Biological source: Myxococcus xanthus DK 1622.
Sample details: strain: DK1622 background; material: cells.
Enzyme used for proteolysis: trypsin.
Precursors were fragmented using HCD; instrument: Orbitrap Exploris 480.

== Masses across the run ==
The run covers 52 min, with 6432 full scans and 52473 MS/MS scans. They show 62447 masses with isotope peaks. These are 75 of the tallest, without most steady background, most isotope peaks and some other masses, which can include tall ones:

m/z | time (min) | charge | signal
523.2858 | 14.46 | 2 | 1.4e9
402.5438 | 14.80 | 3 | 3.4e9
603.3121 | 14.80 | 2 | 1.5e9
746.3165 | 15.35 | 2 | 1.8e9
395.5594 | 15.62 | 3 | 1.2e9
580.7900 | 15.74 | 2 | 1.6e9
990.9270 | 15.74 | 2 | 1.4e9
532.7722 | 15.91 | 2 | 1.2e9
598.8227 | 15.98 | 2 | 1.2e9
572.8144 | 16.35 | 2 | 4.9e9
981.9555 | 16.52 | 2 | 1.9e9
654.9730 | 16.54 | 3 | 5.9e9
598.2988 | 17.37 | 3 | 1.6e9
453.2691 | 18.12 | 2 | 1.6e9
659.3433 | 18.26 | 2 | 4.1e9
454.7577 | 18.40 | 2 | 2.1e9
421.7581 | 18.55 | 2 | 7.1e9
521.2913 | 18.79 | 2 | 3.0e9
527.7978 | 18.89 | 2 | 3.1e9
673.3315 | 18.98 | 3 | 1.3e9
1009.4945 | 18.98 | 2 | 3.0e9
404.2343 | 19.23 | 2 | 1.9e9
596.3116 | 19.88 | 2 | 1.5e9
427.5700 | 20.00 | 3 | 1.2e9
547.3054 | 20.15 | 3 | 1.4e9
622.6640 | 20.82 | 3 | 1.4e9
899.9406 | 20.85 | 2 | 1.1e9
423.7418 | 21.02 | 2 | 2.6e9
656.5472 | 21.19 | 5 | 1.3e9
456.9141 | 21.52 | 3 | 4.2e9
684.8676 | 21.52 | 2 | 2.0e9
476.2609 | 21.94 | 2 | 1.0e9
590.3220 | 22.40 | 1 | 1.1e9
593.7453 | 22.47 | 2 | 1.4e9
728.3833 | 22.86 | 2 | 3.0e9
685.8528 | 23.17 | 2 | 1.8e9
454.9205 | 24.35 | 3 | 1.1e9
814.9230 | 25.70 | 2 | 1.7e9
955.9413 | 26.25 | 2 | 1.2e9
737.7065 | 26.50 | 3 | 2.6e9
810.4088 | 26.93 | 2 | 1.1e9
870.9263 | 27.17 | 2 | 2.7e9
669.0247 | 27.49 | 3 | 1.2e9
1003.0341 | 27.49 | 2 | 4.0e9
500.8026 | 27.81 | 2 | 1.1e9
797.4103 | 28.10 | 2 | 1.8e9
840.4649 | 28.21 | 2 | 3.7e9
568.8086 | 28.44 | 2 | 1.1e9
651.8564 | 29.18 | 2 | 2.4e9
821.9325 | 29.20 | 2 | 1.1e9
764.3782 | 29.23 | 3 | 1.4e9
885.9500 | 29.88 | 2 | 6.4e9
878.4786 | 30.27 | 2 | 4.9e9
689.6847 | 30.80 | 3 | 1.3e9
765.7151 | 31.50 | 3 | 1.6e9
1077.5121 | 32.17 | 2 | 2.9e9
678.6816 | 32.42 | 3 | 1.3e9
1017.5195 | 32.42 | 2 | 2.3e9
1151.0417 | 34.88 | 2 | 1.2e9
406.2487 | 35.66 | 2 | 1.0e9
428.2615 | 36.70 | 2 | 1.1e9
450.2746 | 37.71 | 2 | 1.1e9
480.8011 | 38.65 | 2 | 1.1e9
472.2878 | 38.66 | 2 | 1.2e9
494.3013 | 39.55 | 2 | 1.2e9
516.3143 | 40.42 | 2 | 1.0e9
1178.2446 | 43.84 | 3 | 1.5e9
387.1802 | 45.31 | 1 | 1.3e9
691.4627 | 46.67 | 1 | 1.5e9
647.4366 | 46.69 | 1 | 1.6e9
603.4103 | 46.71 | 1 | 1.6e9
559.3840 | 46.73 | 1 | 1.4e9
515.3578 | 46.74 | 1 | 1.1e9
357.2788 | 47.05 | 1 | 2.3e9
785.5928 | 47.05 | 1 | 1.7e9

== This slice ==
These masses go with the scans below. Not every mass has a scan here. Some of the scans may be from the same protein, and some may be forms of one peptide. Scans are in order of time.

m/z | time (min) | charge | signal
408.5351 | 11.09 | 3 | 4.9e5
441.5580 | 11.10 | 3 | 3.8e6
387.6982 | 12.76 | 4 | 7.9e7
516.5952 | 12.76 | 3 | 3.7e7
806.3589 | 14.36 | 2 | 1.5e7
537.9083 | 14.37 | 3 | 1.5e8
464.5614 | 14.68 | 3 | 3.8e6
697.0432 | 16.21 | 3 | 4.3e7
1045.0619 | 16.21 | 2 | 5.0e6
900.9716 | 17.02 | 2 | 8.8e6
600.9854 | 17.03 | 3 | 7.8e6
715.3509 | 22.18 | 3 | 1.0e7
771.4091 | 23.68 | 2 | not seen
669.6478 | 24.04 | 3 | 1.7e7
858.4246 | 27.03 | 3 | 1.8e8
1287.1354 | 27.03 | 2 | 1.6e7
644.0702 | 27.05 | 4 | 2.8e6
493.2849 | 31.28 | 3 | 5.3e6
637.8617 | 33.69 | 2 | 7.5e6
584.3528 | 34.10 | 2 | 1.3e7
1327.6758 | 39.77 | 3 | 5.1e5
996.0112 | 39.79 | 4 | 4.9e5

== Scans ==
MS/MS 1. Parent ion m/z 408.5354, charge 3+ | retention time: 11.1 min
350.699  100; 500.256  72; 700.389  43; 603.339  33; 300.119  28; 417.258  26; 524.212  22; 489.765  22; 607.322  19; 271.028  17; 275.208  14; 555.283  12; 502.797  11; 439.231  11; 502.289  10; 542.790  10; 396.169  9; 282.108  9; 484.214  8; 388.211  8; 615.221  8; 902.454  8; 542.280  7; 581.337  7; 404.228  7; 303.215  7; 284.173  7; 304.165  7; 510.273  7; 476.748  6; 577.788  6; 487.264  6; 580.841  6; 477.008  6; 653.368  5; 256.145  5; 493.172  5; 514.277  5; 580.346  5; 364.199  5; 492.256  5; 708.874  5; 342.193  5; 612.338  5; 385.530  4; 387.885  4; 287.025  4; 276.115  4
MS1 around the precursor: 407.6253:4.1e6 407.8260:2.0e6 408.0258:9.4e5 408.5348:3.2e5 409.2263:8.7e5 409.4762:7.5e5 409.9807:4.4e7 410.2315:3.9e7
Peptide matches: {"SHPSDPWNKR": "99%"}
Protein: NADH-quinone oxidoreductase subunit I (nuoI, Q1D8T0)
Matched peaks: 350.699 (y5^2), 500.256 (y8^2), 700.389 (y5), 603.339 (y4), 300.119 (internal PSD), 417.258 (y3), 524.212 (b5), 282.108 (internal PSD-H2O), 902.454 (y7), 303.215 (y2)

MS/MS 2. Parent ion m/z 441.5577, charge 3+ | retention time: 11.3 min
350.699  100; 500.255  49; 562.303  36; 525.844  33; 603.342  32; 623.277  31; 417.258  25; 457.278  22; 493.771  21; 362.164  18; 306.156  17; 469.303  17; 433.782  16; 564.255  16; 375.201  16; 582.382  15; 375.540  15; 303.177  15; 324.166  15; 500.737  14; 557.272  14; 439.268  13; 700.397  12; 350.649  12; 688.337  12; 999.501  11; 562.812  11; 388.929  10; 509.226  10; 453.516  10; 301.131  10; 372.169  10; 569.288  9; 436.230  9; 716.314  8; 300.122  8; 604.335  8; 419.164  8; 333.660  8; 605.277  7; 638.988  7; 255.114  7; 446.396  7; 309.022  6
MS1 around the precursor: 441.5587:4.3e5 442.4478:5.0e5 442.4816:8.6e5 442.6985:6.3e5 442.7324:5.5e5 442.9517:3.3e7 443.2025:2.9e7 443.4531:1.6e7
Against scan 1, this peptide measures about 99.07 Da heavier. The two peak together, so the shorter may have broken off the longer in the ion source. The peaks in common include scan 1's y3, y4, y5, y5^2 and y8^2. Shifted by that mass: scan 1's b5 to 623.277 (b6 here).
Peptide matches: {"VSHPSDPWNKR": "75%", "something unlisted": "25%"}
Protein: NADH-quinone oxidoreductase subunit I (nuoI, Q1D8T0), if the peptide is right
Matched peaks: 350.699 (y5^2), 500.255 (y8^2), 603.342 (y4), 623.277 (b6), 417.258 (y3), 306.156 (b3-H2O), 324.166 (b3), 700.397 (y5), 999.501 (y8), 300.122 (internal PSD)

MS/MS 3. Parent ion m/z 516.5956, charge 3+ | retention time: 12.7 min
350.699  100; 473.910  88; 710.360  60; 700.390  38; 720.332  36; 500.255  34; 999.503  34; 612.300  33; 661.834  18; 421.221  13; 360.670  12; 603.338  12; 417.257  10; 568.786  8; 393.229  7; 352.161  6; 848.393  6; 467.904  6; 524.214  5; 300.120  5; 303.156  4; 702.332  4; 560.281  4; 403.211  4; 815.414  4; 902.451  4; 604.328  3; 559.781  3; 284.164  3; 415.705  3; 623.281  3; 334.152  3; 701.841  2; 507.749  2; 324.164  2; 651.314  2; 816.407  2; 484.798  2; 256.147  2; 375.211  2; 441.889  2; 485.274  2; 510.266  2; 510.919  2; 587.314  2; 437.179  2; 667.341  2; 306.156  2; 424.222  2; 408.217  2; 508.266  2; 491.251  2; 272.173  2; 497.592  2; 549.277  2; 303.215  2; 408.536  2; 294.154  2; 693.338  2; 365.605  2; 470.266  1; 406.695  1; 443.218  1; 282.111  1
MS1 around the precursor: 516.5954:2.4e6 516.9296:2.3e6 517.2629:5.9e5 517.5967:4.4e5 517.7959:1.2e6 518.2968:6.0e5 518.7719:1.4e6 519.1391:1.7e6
Against scan 1, the neutral mass is about 324.18 Da heavier. The peaks in common include scan 1's y2, y3, y4, y5, y5^2, y7 and y8^2. Moved by the same mass: scan 1's b5 to 848.393 (b9 here).
Peptide matches: {"GAPVSHPSDPWNKR": "99%"}
Protein: NADH-quinone oxidoreductase subunit I (nuoI, Q1D8T0)
Matched peaks: 350.699 (y5^2), 473.910 (y12^3), 710.360 (y12^2), 700.390 (y5), 500.255 (y8^2), 999.503 (y8), 612.300 (y10^2), 661.834 (y11^2), 421.221 (internal PVSH), 603.338 (y4), 417.257 (y3), 568.786 (y9^2), 848.393 (b9), 300.120 (internal PSD), 560.281 (y9-H2O^2 M+1), 815.414 (y6), 902.451 (y7), 559.781 (y9-H2O^2), 284.164 (internal PVS), 623.281 (b12^2), 701.841 (y12-NH3^2), 510.919 (prec-NH3^3), 437.179 (internal HPSD), 408.217 (y6^2), 491.251 (y8-H2O^2), 497.592 (y13^3), 549.277 (b6), 303.215 (y2), 443.218 (y7-NH3^2), 282.111 (internal PSD-H2O)

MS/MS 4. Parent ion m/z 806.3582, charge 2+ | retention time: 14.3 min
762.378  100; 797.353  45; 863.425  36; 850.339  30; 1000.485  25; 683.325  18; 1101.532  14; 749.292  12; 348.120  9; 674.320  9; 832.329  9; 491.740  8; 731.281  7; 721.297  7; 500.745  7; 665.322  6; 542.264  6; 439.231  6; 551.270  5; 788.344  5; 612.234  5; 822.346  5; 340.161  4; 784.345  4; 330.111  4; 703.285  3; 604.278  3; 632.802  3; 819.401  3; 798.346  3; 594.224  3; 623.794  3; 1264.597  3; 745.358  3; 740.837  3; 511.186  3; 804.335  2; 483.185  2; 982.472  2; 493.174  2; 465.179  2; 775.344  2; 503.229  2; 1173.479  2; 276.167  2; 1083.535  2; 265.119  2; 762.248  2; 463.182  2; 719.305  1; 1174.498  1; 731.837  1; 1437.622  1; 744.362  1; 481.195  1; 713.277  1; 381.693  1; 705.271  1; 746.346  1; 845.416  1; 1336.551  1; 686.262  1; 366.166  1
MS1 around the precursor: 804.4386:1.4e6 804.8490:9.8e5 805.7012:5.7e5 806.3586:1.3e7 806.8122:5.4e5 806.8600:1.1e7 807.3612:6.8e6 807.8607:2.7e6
Peptide matches: {"MDTYTHTPPEYTR": "99%"}
Protein: NADH-quinone oxidoreductase subunit I (nuoI, Q1D8T0)
Matched peaks: 762.378 (y6), 797.353 (prec-H2O^2), 863.425 (y7), 850.339 (b7), 1000.485 (y8), 683.325 (y11^2), 1101.532 (y9), 749.292 (b6), 348.120 (b3), 674.320 (y11-H2O^2), 832.329 (b7-H2O), 491.740 (y8-H2O^2), 731.281 (b6-H2O), 721.297 (a6), 500.745 (y8^2), 665.322 (y5), 542.264 (y9-H2O^2), 439.231 (y3), 551.270 (y9^2), 612.234 (b5), 822.346 (a7), 340.161 (internal THT), 330.111 (b3-H2O), 632.802 (y10^2), 594.224 (b5-H2O), 623.794 (y10-H2O^2), 1264.597 (y10), 745.358 (y6-NH3), 740.837 (y12^2), 511.186 (b4), 982.472 (y8-H2O), 493.174 (b4-H2O), 1173.479 (b10), 276.167 (y2), 265.119 (internal TY), 719.305 (b12^2), 731.837 (y12-H2O^2), 744.362 (y6-H2O), 481.195 (internal DTYT), 381.693 (y6^2), 845.416 (y7-H2O), 1336.551 (b11), 366.166 (internal TYT)

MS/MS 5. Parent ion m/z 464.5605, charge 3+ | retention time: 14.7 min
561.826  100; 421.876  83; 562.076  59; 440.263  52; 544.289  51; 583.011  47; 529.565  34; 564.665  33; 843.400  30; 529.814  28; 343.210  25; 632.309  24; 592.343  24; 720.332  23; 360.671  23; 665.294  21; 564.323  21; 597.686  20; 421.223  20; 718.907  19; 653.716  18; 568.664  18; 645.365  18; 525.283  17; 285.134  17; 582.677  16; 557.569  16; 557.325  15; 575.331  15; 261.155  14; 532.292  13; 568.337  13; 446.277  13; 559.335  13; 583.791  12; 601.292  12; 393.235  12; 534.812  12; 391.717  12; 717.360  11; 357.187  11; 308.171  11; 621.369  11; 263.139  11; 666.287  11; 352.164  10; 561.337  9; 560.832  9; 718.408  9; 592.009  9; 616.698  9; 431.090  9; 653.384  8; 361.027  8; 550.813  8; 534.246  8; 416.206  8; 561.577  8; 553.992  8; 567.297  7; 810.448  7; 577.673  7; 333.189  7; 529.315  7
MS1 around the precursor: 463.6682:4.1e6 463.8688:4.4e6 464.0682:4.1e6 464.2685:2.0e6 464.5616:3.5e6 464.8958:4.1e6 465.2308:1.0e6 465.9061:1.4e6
Relative to scan 3, this peptide measures about 156.11 Da lighter. Moved by the same mass, divided by the ion's charge: scan 3's y3 to 261.155 (y2 here), y5 to 544.289 (y4 here), y8 to 843.400 (y7 here), y10^2 to 534.246 (y9^2 here), y11^2 to 583.791 (y10^2 here).
Peptide matches: {"GAPVSHPSDPWNK": "90%"}
Protein: NADH-quinone oxidoreductase subunit I (nuoI, Q1D8T0)
Matched peaks: 421.876 (y11^3), 544.289 (y4), 843.400 (y7), 632.309 (y11^2), 261.155 (y2), 583.791 (y10^2), 534.246 (y9^2)

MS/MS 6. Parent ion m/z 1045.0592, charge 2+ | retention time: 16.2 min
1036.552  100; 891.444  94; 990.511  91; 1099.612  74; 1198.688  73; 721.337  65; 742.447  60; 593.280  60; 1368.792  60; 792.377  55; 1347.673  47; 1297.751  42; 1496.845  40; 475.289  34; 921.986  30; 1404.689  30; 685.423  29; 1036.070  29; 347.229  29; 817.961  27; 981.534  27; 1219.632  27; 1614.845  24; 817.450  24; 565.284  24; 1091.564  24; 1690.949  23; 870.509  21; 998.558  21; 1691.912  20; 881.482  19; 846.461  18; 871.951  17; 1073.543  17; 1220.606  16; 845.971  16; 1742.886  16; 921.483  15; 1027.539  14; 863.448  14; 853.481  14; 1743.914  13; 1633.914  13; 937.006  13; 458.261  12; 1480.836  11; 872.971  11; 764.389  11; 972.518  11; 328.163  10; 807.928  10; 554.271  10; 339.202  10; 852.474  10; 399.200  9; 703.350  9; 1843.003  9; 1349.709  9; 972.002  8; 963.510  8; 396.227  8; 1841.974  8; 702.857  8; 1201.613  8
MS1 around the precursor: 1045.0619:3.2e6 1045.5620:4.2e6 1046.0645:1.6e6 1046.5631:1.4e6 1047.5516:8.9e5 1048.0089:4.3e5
Peptide matches: {"AGAQAGHQAVVTQQGPIQVTK": "99%"}
Protein: NADH-quinone oxidoreductase subunit I (nuoI, Q1D8T0)
Matched peaks: 1036.552 (prec-NH3^2), 891.444 (b10), 990.511 (b11), 1099.612 (y10), 1198.688 (y11), 721.337 (b8), 742.447 (y7), 593.280 (b7), 1368.792 (y13), 792.377 (b9), 1347.673 (b14), 1297.751 (y12), 1496.845 (y14), 475.289 (y4), 921.986 (b19^2 M+1), 1404.689 (b15), 685.423 (y6), 1036.070 (prec-H2O^2), 347.229 (y3), 981.534 (y9-NH3), 1219.632 (b13), 1614.845 (b17), 817.450 (y15^2), 565.284 (a7), 1091.564 (b12), 1690.949 (y16), 870.509 (y8), 998.558 (y9), 881.482 (y17^2), 871.951 (b18^2), 1073.543 (b12-H2O), 845.971 (y16^2), 1742.886 (b18), 921.483 (b19^2), 863.448 (b18-NH3^2), 853.481 (y8-NH3), 1633.914 (y15), 937.006 (y18-NH3^2), 458.261 (y4-NH3), 872.971 (y17-NH3^2), 972.518 (b11-H2O), 328.163 (b4), 807.928 (b17^2), 339.202 (internal PIQ), 399.200 (b5), 972.002 (b20^2), 963.510 (b20-NH3^2), 396.227 (internal QGPI), 1841.974 (b19), 702.857 (b15^2), 1201.613 (b13-H2O)

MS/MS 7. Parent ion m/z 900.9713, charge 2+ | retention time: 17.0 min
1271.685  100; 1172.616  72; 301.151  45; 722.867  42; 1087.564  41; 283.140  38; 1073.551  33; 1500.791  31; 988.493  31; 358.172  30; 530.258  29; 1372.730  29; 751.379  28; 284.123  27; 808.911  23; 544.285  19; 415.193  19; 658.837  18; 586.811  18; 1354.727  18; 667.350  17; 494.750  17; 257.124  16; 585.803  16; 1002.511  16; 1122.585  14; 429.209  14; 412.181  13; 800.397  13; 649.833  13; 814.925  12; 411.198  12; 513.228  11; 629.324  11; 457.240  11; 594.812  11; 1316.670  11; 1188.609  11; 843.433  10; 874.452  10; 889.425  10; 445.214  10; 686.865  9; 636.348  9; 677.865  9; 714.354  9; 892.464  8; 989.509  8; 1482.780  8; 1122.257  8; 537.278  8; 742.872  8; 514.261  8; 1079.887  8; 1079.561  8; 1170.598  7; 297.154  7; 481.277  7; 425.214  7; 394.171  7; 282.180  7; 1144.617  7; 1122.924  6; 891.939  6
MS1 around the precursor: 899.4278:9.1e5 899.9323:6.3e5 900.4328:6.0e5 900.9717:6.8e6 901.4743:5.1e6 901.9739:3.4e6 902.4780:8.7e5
Peptide matches: {"ALPAGAQAGHQAVVTQQGP": "99%"}
Protein: NADH-quinone oxidoreductase subunit I (nuoI, Q1D8T0)
Matched peaks: 1271.685 (b14), 1172.616 (b13), 301.151 (y3), 283.140 (y3-H2O), 1073.551 (b12), 1500.791 (b16), 358.172 (internal TQQ), 530.258 (y5), 1372.730 (b15), 751.379 (y16-H2O^2), 284.123 (y3-NH3), 808.911 (y17^2), 415.193 (internal TQQG), 586.811 (b13^2), 1354.727 (b15-H2O), 257.124 (internal QQ), 1002.511 (b11), 429.209 (y4), 412.181 (y4-NH3), 800.397 (y17-NH3^2), 814.925 (b17^2), 411.198 (y4-H2O), 513.228 (y5-NH3), 629.324 (y6), 457.240 (internal VTQQ), 843.433 (b18^2), 874.452 (b10), 686.865 (b15^2), 636.348 (b14^2), 677.865 (b15-H2O^2), 892.464 (prec-NH3^2), 1482.780 (b16-H2O), 537.278 (b12^2), 297.154 (internal PAGA), 481.277 (b6), 425.214 (internal PAGAQ), 282.180 (b3), 1144.617 (a13)

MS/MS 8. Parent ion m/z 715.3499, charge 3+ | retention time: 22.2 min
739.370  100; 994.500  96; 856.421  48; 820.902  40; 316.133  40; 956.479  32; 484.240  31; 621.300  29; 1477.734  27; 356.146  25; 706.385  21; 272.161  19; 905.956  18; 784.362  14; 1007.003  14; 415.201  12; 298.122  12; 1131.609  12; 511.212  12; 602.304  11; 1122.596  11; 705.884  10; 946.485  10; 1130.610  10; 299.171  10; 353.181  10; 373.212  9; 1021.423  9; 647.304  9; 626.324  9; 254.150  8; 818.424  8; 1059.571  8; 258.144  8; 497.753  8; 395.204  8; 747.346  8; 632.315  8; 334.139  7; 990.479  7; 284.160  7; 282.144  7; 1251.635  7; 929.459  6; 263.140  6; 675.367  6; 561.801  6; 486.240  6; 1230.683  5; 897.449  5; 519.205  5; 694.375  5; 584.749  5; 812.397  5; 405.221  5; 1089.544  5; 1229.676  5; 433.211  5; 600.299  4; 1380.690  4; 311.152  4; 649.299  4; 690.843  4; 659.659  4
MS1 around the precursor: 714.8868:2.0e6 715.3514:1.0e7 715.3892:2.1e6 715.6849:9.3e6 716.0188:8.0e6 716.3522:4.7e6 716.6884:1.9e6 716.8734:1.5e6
Peptide matches: {"MTTVAYPEEKPIYPEGYR": "99%"}
Protein: NADH-quinone oxidoreductase subunit I (nuoI, Q1D8T0)
Matched peaks: 739.370 (y12^2), 994.500 (y8), 856.421 (y14^2), 820.902 (y13^2), 316.133 (b3-H2O), 956.479 (y16^2), 484.240 (internal PEEK), 621.300 (y5), 1477.734 (y12), 356.146 (internal PEE), 272.161 (internal TVA), 905.956 (y15^2), 784.362 (y6), 1007.003 (y17^2), 415.201 (b4-H2O), 1122.596 (y9), 626.324 (y10^2), 254.150 (internal TVA-H2O), 258.144 (internal EK), 497.753 (y8^2), 395.204 (y3), 334.139 (b3), 1251.635 (y10), 561.801 (y9^2), 486.240 (b5-H2O), 897.449 (y7), 694.375 (internal PEEKPI), 433.211 (b4), 600.299 (internal PIYPE), 1380.690 (y11), 311.152 (y5^2), 649.299 (b6-H2O), 690.843 (y11^2)

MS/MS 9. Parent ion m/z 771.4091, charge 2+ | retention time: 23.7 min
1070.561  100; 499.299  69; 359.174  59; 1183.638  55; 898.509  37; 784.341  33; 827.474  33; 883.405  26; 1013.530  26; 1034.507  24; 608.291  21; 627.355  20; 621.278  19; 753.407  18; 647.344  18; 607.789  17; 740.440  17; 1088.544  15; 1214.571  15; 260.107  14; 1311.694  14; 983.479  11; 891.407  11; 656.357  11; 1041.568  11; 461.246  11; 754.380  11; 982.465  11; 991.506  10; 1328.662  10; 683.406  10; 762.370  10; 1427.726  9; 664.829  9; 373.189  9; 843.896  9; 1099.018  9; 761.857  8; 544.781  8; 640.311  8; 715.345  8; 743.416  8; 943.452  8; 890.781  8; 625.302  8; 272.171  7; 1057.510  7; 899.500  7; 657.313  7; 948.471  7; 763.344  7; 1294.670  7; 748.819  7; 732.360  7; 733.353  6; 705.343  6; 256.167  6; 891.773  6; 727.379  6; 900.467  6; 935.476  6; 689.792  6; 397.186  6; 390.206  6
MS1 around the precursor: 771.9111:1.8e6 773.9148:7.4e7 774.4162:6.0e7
Peptide matches: {"VMQLGDASLQPVQR": "99%"}
Protein: Adenylate/guanylate cyclase domain protein (MXAN_1134, Q1DD79)
Matched peaks: 1070.561 (y10), 499.299 (y4), 359.174 (b3), 1183.638 (y11), 898.509 (y8), 827.474 (y7), 1013.530 (y9), 627.355 (y5), 647.344 (y12-H2O^2), 740.440 (y6), 260.107 (internal MQ), 1311.694 (y12), 656.357 (y12^2), 373.189 (internal MQL), 715.345 (b7), 1294.670 (y12-NH3)
Apparently also in the isolation window: IESQVQRDEELVVYC(+57.02)AGGTR, charge 3, m/z 770.38; its peaks: 390.206 (y4), 461.246 (y5), 621.278 (y6), 784.341 (y7), 883.405 (y8)

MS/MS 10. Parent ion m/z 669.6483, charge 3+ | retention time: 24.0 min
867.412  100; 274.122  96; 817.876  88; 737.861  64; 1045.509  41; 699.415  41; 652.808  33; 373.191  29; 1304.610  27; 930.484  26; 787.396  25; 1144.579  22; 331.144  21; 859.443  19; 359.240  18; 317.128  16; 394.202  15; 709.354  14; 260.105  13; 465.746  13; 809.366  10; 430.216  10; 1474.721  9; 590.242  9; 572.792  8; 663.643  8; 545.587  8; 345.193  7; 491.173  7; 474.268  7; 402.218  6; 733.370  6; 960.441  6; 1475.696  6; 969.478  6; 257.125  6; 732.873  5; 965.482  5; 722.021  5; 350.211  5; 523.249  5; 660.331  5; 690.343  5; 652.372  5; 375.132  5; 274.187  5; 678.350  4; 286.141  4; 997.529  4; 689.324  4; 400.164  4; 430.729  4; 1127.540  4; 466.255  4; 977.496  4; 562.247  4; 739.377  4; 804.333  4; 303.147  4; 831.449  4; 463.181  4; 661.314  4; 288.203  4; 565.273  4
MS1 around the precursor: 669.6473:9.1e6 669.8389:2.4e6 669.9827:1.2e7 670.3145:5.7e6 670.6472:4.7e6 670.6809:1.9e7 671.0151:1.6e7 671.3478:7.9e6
Peptide matches: {"C(+57.02)IVC(+57.02)GLC(+57.02)VDAC(+57.02)PKDAIR": "99%"}
Protein: NADH-quinone oxidoreductase subunit I (nuoI, Q1D8T0)
Matched peaks: 867.412 (y15^2), 274.122 (b2), 817.876 (y14^2), 737.861 (y13^2), 1045.509 (y9), 699.415 (y6), 652.808 (y11^2), 373.191 (b3), 1304.610 (y11), 930.484 (y8), 1144.579 (y10), 331.144 (internal C(+57.02)GL), 859.443 (y7), 359.240 (y3), 317.128 (internal VC(+57.02)G), 709.354 (y12^2), 260.105 (internal VC(+57.02)), 465.746 (y8^2), 809.366 (y14-NH3^2), 1474.721 (y13), 590.242 (b5), 572.792 (y10^2), 663.643 (prec-H2O^3), 545.587 (y14^3), 345.193 (a3), 491.173 (internal C(+57.02)GLC(+57.02)), 474.268 (y4), 350.211 (y6^2), 375.132 (internal C(+57.02)VD), 286.141 (internal VDA), 562.247 (a5), 288.203 (y2)

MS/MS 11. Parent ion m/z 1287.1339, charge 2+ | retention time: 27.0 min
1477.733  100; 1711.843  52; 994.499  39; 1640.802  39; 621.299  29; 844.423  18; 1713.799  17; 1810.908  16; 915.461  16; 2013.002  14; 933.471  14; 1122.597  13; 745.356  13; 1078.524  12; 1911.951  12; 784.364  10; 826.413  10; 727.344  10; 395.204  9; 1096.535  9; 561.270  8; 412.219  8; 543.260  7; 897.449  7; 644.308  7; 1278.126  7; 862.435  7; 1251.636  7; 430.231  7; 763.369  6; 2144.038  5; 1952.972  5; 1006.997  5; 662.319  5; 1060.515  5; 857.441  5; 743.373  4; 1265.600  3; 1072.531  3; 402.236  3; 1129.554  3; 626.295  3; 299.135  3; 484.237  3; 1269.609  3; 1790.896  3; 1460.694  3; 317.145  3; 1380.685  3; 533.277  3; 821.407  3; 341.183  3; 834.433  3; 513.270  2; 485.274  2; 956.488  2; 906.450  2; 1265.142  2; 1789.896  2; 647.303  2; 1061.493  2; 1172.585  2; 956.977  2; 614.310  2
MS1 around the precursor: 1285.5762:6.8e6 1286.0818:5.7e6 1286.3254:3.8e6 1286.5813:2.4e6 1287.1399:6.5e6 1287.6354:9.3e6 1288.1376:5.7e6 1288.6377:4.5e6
Relative to scan 8, the neutral mass is about 429.23 Da heavier. The peaks in common include that scan's y7, y8, y9, y10, y11, y12, y16^2 and y17^2. Moved by the same mass: scan 8's b3 to 763.369 (b8 here), b4 to 862.435 (b9 here).
Peptide matches: {"TGASLMTTVAYPEEKPIYPEGYR": "99%"}
Protein: NADH-quinone oxidoreductase subunit I (nuoI, Q1D8T0)
Matched peaks: 1477.733 (y12), 1711.843 (y14), 994.499 (y8), 1640.802 (y13), 621.299 (y5), 844.423 (b9-H2O), 1810.908 (y15), 915.461 (b10-H2O), 2013.002 (y17), 933.471 (b10), 1122.597 (y9), 745.356 (b8-H2O), 1078.524 (b11-H2O), 1911.951 (y16), 784.364 (y6), 395.204 (y3), 1096.535 (b11), 561.270 (b6), 412.219 (b5-H2O), 543.260 (b6-H2O), 897.449 (y7), 644.308 (b7-H2O), 1278.126 (prec-H2O^2), 862.435 (b9), 1251.636 (y10), 430.231 (b5), 763.369 (b8), 2144.038 (y18), 1952.972 (b18), 1006.997 (y17^2), 662.319 (b7), 1072.531 (y18^2), 402.236 (a5), 299.135 (b4-H2O), 484.237 (internal PEEK), 1790.896 (b17 M+1), 1460.694 (y12-NH3), 317.145 (b4), 1380.685 (y11), 533.277 (a6), 956.488 (y16^2), 1789.896 (b17), 1172.585 (y20^2)

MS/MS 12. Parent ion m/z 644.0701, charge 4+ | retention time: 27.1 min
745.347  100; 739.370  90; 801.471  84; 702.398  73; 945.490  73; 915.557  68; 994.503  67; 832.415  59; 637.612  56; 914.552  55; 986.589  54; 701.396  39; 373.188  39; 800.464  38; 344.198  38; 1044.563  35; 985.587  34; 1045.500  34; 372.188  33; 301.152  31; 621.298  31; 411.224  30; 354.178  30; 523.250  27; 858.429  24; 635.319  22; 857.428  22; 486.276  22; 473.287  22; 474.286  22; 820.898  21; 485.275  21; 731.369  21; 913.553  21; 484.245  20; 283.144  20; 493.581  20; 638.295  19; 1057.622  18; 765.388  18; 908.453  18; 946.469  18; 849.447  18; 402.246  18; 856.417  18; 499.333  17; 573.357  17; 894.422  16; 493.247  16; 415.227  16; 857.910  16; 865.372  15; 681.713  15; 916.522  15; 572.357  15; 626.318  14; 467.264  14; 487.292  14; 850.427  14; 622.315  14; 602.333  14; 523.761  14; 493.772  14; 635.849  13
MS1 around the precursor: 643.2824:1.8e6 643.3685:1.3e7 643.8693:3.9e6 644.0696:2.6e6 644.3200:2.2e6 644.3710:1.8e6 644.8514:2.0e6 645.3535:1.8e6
Compared with scan 8, this peptide measures about 429.22 Da heavier. Recurring here: that scan's y5, y8, y10^2, y12^2, y13^2 and y14^2.
Peptide matches: {"TGASLMTTVAYPEEKPIYPEGYR": "90%"}
Protein: NADH-quinone oxidoreductase subunit I (nuoI, Q1D8T0)
Matched peaks: 745.347 (b8-H2O), 739.370 (y12^2), 994.503 (y8), 621.298 (y5), 820.898 (y13^2), 493.581 (y12^3 M+1), 856.417 (y14^2), 493.247 (y12^3), 626.318 (y10^2)
Apparently also in the isolation window: SAAAALVEVAVQR, charge 2, m/z 642.87; its peaks: 301.152 (b4), 372.188 (b5), 402.246 (y3), 701.396 (y6), 800.464 (y7)

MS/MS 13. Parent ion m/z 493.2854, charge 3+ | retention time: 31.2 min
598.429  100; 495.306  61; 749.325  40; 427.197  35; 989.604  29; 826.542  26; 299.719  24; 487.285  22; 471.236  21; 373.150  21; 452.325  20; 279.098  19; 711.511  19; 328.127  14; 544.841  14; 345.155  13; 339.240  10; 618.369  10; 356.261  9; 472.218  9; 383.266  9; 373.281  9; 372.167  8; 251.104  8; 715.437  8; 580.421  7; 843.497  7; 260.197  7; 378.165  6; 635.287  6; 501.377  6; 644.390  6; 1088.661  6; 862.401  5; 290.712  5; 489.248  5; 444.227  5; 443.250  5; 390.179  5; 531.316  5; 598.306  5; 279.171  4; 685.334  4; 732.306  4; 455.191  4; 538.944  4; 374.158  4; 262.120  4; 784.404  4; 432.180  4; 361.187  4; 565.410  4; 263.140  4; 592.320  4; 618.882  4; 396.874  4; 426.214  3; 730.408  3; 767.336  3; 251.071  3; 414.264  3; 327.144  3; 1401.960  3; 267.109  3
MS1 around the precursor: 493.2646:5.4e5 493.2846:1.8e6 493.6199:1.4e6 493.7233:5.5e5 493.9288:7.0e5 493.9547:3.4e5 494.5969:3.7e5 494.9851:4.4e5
Peptide matches: {"QNFVYDIPKLLK": "99%"}
Protein: NADH-quinone oxidoreductase subunit I (nuoI, Q1D8T0)
Matched peaks: 598.429 (y5), 495.306 (y8^2), 749.325 (b6-H2O), 989.604 (y8), 826.542 (y7), 299.719 (y5^2), 487.285 (prec-H2O^3), 471.236 (b4-H2O), 373.150 (b3-NH3), 452.325 (internal IPKL), 279.098 (internal YD), 711.511 (y6), 544.841 (y9^2), 339.240 (internal IPK), 618.369 (y10^2), 356.261 (y6^2), 472.218 (b4-NH3), 373.281 (y3), 372.167 (b3-H2O), 251.104 (internal YD-CO), 260.197 (y2), 378.165 (internal VYD), 635.287 (b5-NH3), 501.377 (y4), 1088.661 (y9), 862.401 (b7-H2O), 489.248 (b4), 390.179 (b3), 262.120 (internal NF), 361.187 (internal NFV), 263.140 (internal VY), 767.336 (b6)

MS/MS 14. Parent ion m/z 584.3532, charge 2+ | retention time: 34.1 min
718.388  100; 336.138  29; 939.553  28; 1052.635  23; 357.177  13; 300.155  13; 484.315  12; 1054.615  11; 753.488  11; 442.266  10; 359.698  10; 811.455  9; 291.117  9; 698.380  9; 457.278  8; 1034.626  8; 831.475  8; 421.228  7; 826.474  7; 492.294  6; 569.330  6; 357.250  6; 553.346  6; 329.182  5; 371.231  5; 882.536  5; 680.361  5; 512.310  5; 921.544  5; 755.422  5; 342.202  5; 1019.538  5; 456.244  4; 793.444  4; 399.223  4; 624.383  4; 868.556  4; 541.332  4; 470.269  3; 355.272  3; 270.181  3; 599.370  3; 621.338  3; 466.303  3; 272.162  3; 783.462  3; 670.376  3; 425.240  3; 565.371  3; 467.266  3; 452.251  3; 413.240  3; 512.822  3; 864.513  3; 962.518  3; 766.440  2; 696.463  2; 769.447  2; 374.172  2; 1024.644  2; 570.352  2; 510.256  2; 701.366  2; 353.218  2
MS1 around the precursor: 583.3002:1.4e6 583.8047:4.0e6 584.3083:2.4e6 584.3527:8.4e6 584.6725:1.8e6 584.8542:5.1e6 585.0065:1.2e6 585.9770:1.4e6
Peptide matches: {"IGEGLVELKLP": "99%"}
Protein: NADH-quinone oxidoreductase subunit I (nuoI, Q1D8T0)
Matched peaks: 939.553 (b9), 1052.635 (b10), 357.177 (b4), 300.155 (b3), 484.315 (internal ELKL), 1054.615 (y10), 811.455 (b8), 1034.626 (b10-H2O), 569.330 (b6), 357.250 (y3), 329.182 (a4), 371.231 (internal ELK), 680.361 (b7-H2O), 921.544 (b9-H2O), 342.202 (internal LVE), 793.444 (b8-H2O), 399.223 (internal EGLV), 868.556 (y8), 541.332 (a6), 355.272 (internal LKL), 270.181 (internal GLV), 599.370 (y5), 272.162 (a3), 783.462 (a8), 452.251 (b5-H2O), 1024.644 (a10), 353.218 (internal ELK-H2O)

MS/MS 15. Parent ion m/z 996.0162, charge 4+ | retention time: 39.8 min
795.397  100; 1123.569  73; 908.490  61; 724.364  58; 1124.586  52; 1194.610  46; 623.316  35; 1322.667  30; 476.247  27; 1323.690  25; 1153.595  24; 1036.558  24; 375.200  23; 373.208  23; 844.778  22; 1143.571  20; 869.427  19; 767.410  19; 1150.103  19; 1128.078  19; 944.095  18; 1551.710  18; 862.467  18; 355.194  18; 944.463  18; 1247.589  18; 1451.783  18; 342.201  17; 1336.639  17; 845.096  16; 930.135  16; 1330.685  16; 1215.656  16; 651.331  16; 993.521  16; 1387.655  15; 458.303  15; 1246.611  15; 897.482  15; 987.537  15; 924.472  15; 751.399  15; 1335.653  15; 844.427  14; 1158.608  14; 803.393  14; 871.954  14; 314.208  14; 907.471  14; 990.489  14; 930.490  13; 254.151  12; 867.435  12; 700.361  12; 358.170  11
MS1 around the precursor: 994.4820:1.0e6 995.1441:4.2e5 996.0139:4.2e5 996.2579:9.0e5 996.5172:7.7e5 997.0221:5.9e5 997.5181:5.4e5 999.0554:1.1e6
Peptide matches: {"LTGTLTSEATTLAHLQSFLTQTNTQQASQLATFTAER": "90%"}
Protein: Lipoprotein (MXAN_1672, Q1DBP9)
Matched peaks: 795.397 (y7), 1123.569 (y10), 908.490 (y8), 724.364 (y6), 1194.610 (y11), 623.316 (y5), 1322.667 (y12), 476.247 (y4), 1036.558 (y9), 375.200 (y3), 373.208 (b4), 1150.103 (b22-NH3^2), 355.194 (b4-H2O), 993.521 (b19^2), 1158.608 (b22^2), 254.151 (b3-H2O), 358.170 (y3-NH3)

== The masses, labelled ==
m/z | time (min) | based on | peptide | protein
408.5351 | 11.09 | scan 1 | SHPSDPWNKR | nuoI
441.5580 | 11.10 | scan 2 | VSHPSDPWNKR (uncertain) | nuoI, if the peptide is right
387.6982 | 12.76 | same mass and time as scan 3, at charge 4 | GAPVSHPSDPWNKR | nuoI
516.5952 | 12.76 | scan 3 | GAPVSHPSDPWNKR | nuoI
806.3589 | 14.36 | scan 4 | MDTYTHTPPEYTR | nuoI
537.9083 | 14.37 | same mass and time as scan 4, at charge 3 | MDTYTHTPPEYTR | nuoI
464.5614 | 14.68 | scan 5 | GAPVSHPSDPWNK | nuoI
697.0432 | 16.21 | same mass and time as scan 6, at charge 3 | AGAQAGHQAVVTQQGPIQVTK | nuoI
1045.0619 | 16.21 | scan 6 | AGAQAGHQAVVTQQGPIQVTK | nuoI
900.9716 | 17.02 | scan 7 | ALPAGAQAGHQAVVTQQGP | nuoI
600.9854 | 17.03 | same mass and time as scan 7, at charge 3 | ALPAGAQAGHQAVVTQQGP | nuoI
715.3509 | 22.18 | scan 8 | MTTVAYPEEKPIYPEGYR | nuoI
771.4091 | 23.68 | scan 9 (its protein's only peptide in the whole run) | VMQLGDASLQPVQR | Adenylate/guanylate cyclase domain protein (Q1DD79) (rests on one peptide)
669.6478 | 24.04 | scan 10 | C(+57.02)IVC(+57.02)GLC(+57.02)VDAC(+57.02)PKDAIR | nuoI
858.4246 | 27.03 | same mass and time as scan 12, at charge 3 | TGASLMTTVAYPEEKPIYPEGYR | nuoI
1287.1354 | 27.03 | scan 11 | TGASLMTTVAYPEEKPIYPEGYR | nuoI
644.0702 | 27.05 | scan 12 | TGASLMTTVAYPEEKPIYPEGYR | nuoI
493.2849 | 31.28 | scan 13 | QNFVYDIPKLLK | nuoI
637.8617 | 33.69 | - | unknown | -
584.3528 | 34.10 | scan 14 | IGEGLVELKLP | nuoI
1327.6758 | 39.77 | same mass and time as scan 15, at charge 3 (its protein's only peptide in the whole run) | LTGTLTSEATTLAHLQSFLTQTNTQQASQLATFTAER | Lipoprotein (Q1DBP9) (rests on one peptide)
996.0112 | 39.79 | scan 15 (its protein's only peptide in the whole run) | LTGTLTSEATTLAHLQSFLTQTNTQQASQLATFTAER | Lipoprotein (Q1DBP9) (rests on one peptide)

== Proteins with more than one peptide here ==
- Scans 1, 3, 4, 5, 6, 7, 8, 10, 11, 12, 13 and 14: 11 peptides of NADH-quinone oxidoreductase subunit I (nuoI, Q1D8T0). These scans cover residues 51-73, 136-191, 208-218 and 228-251 of its 254 residues. Scan 2 may belong here too.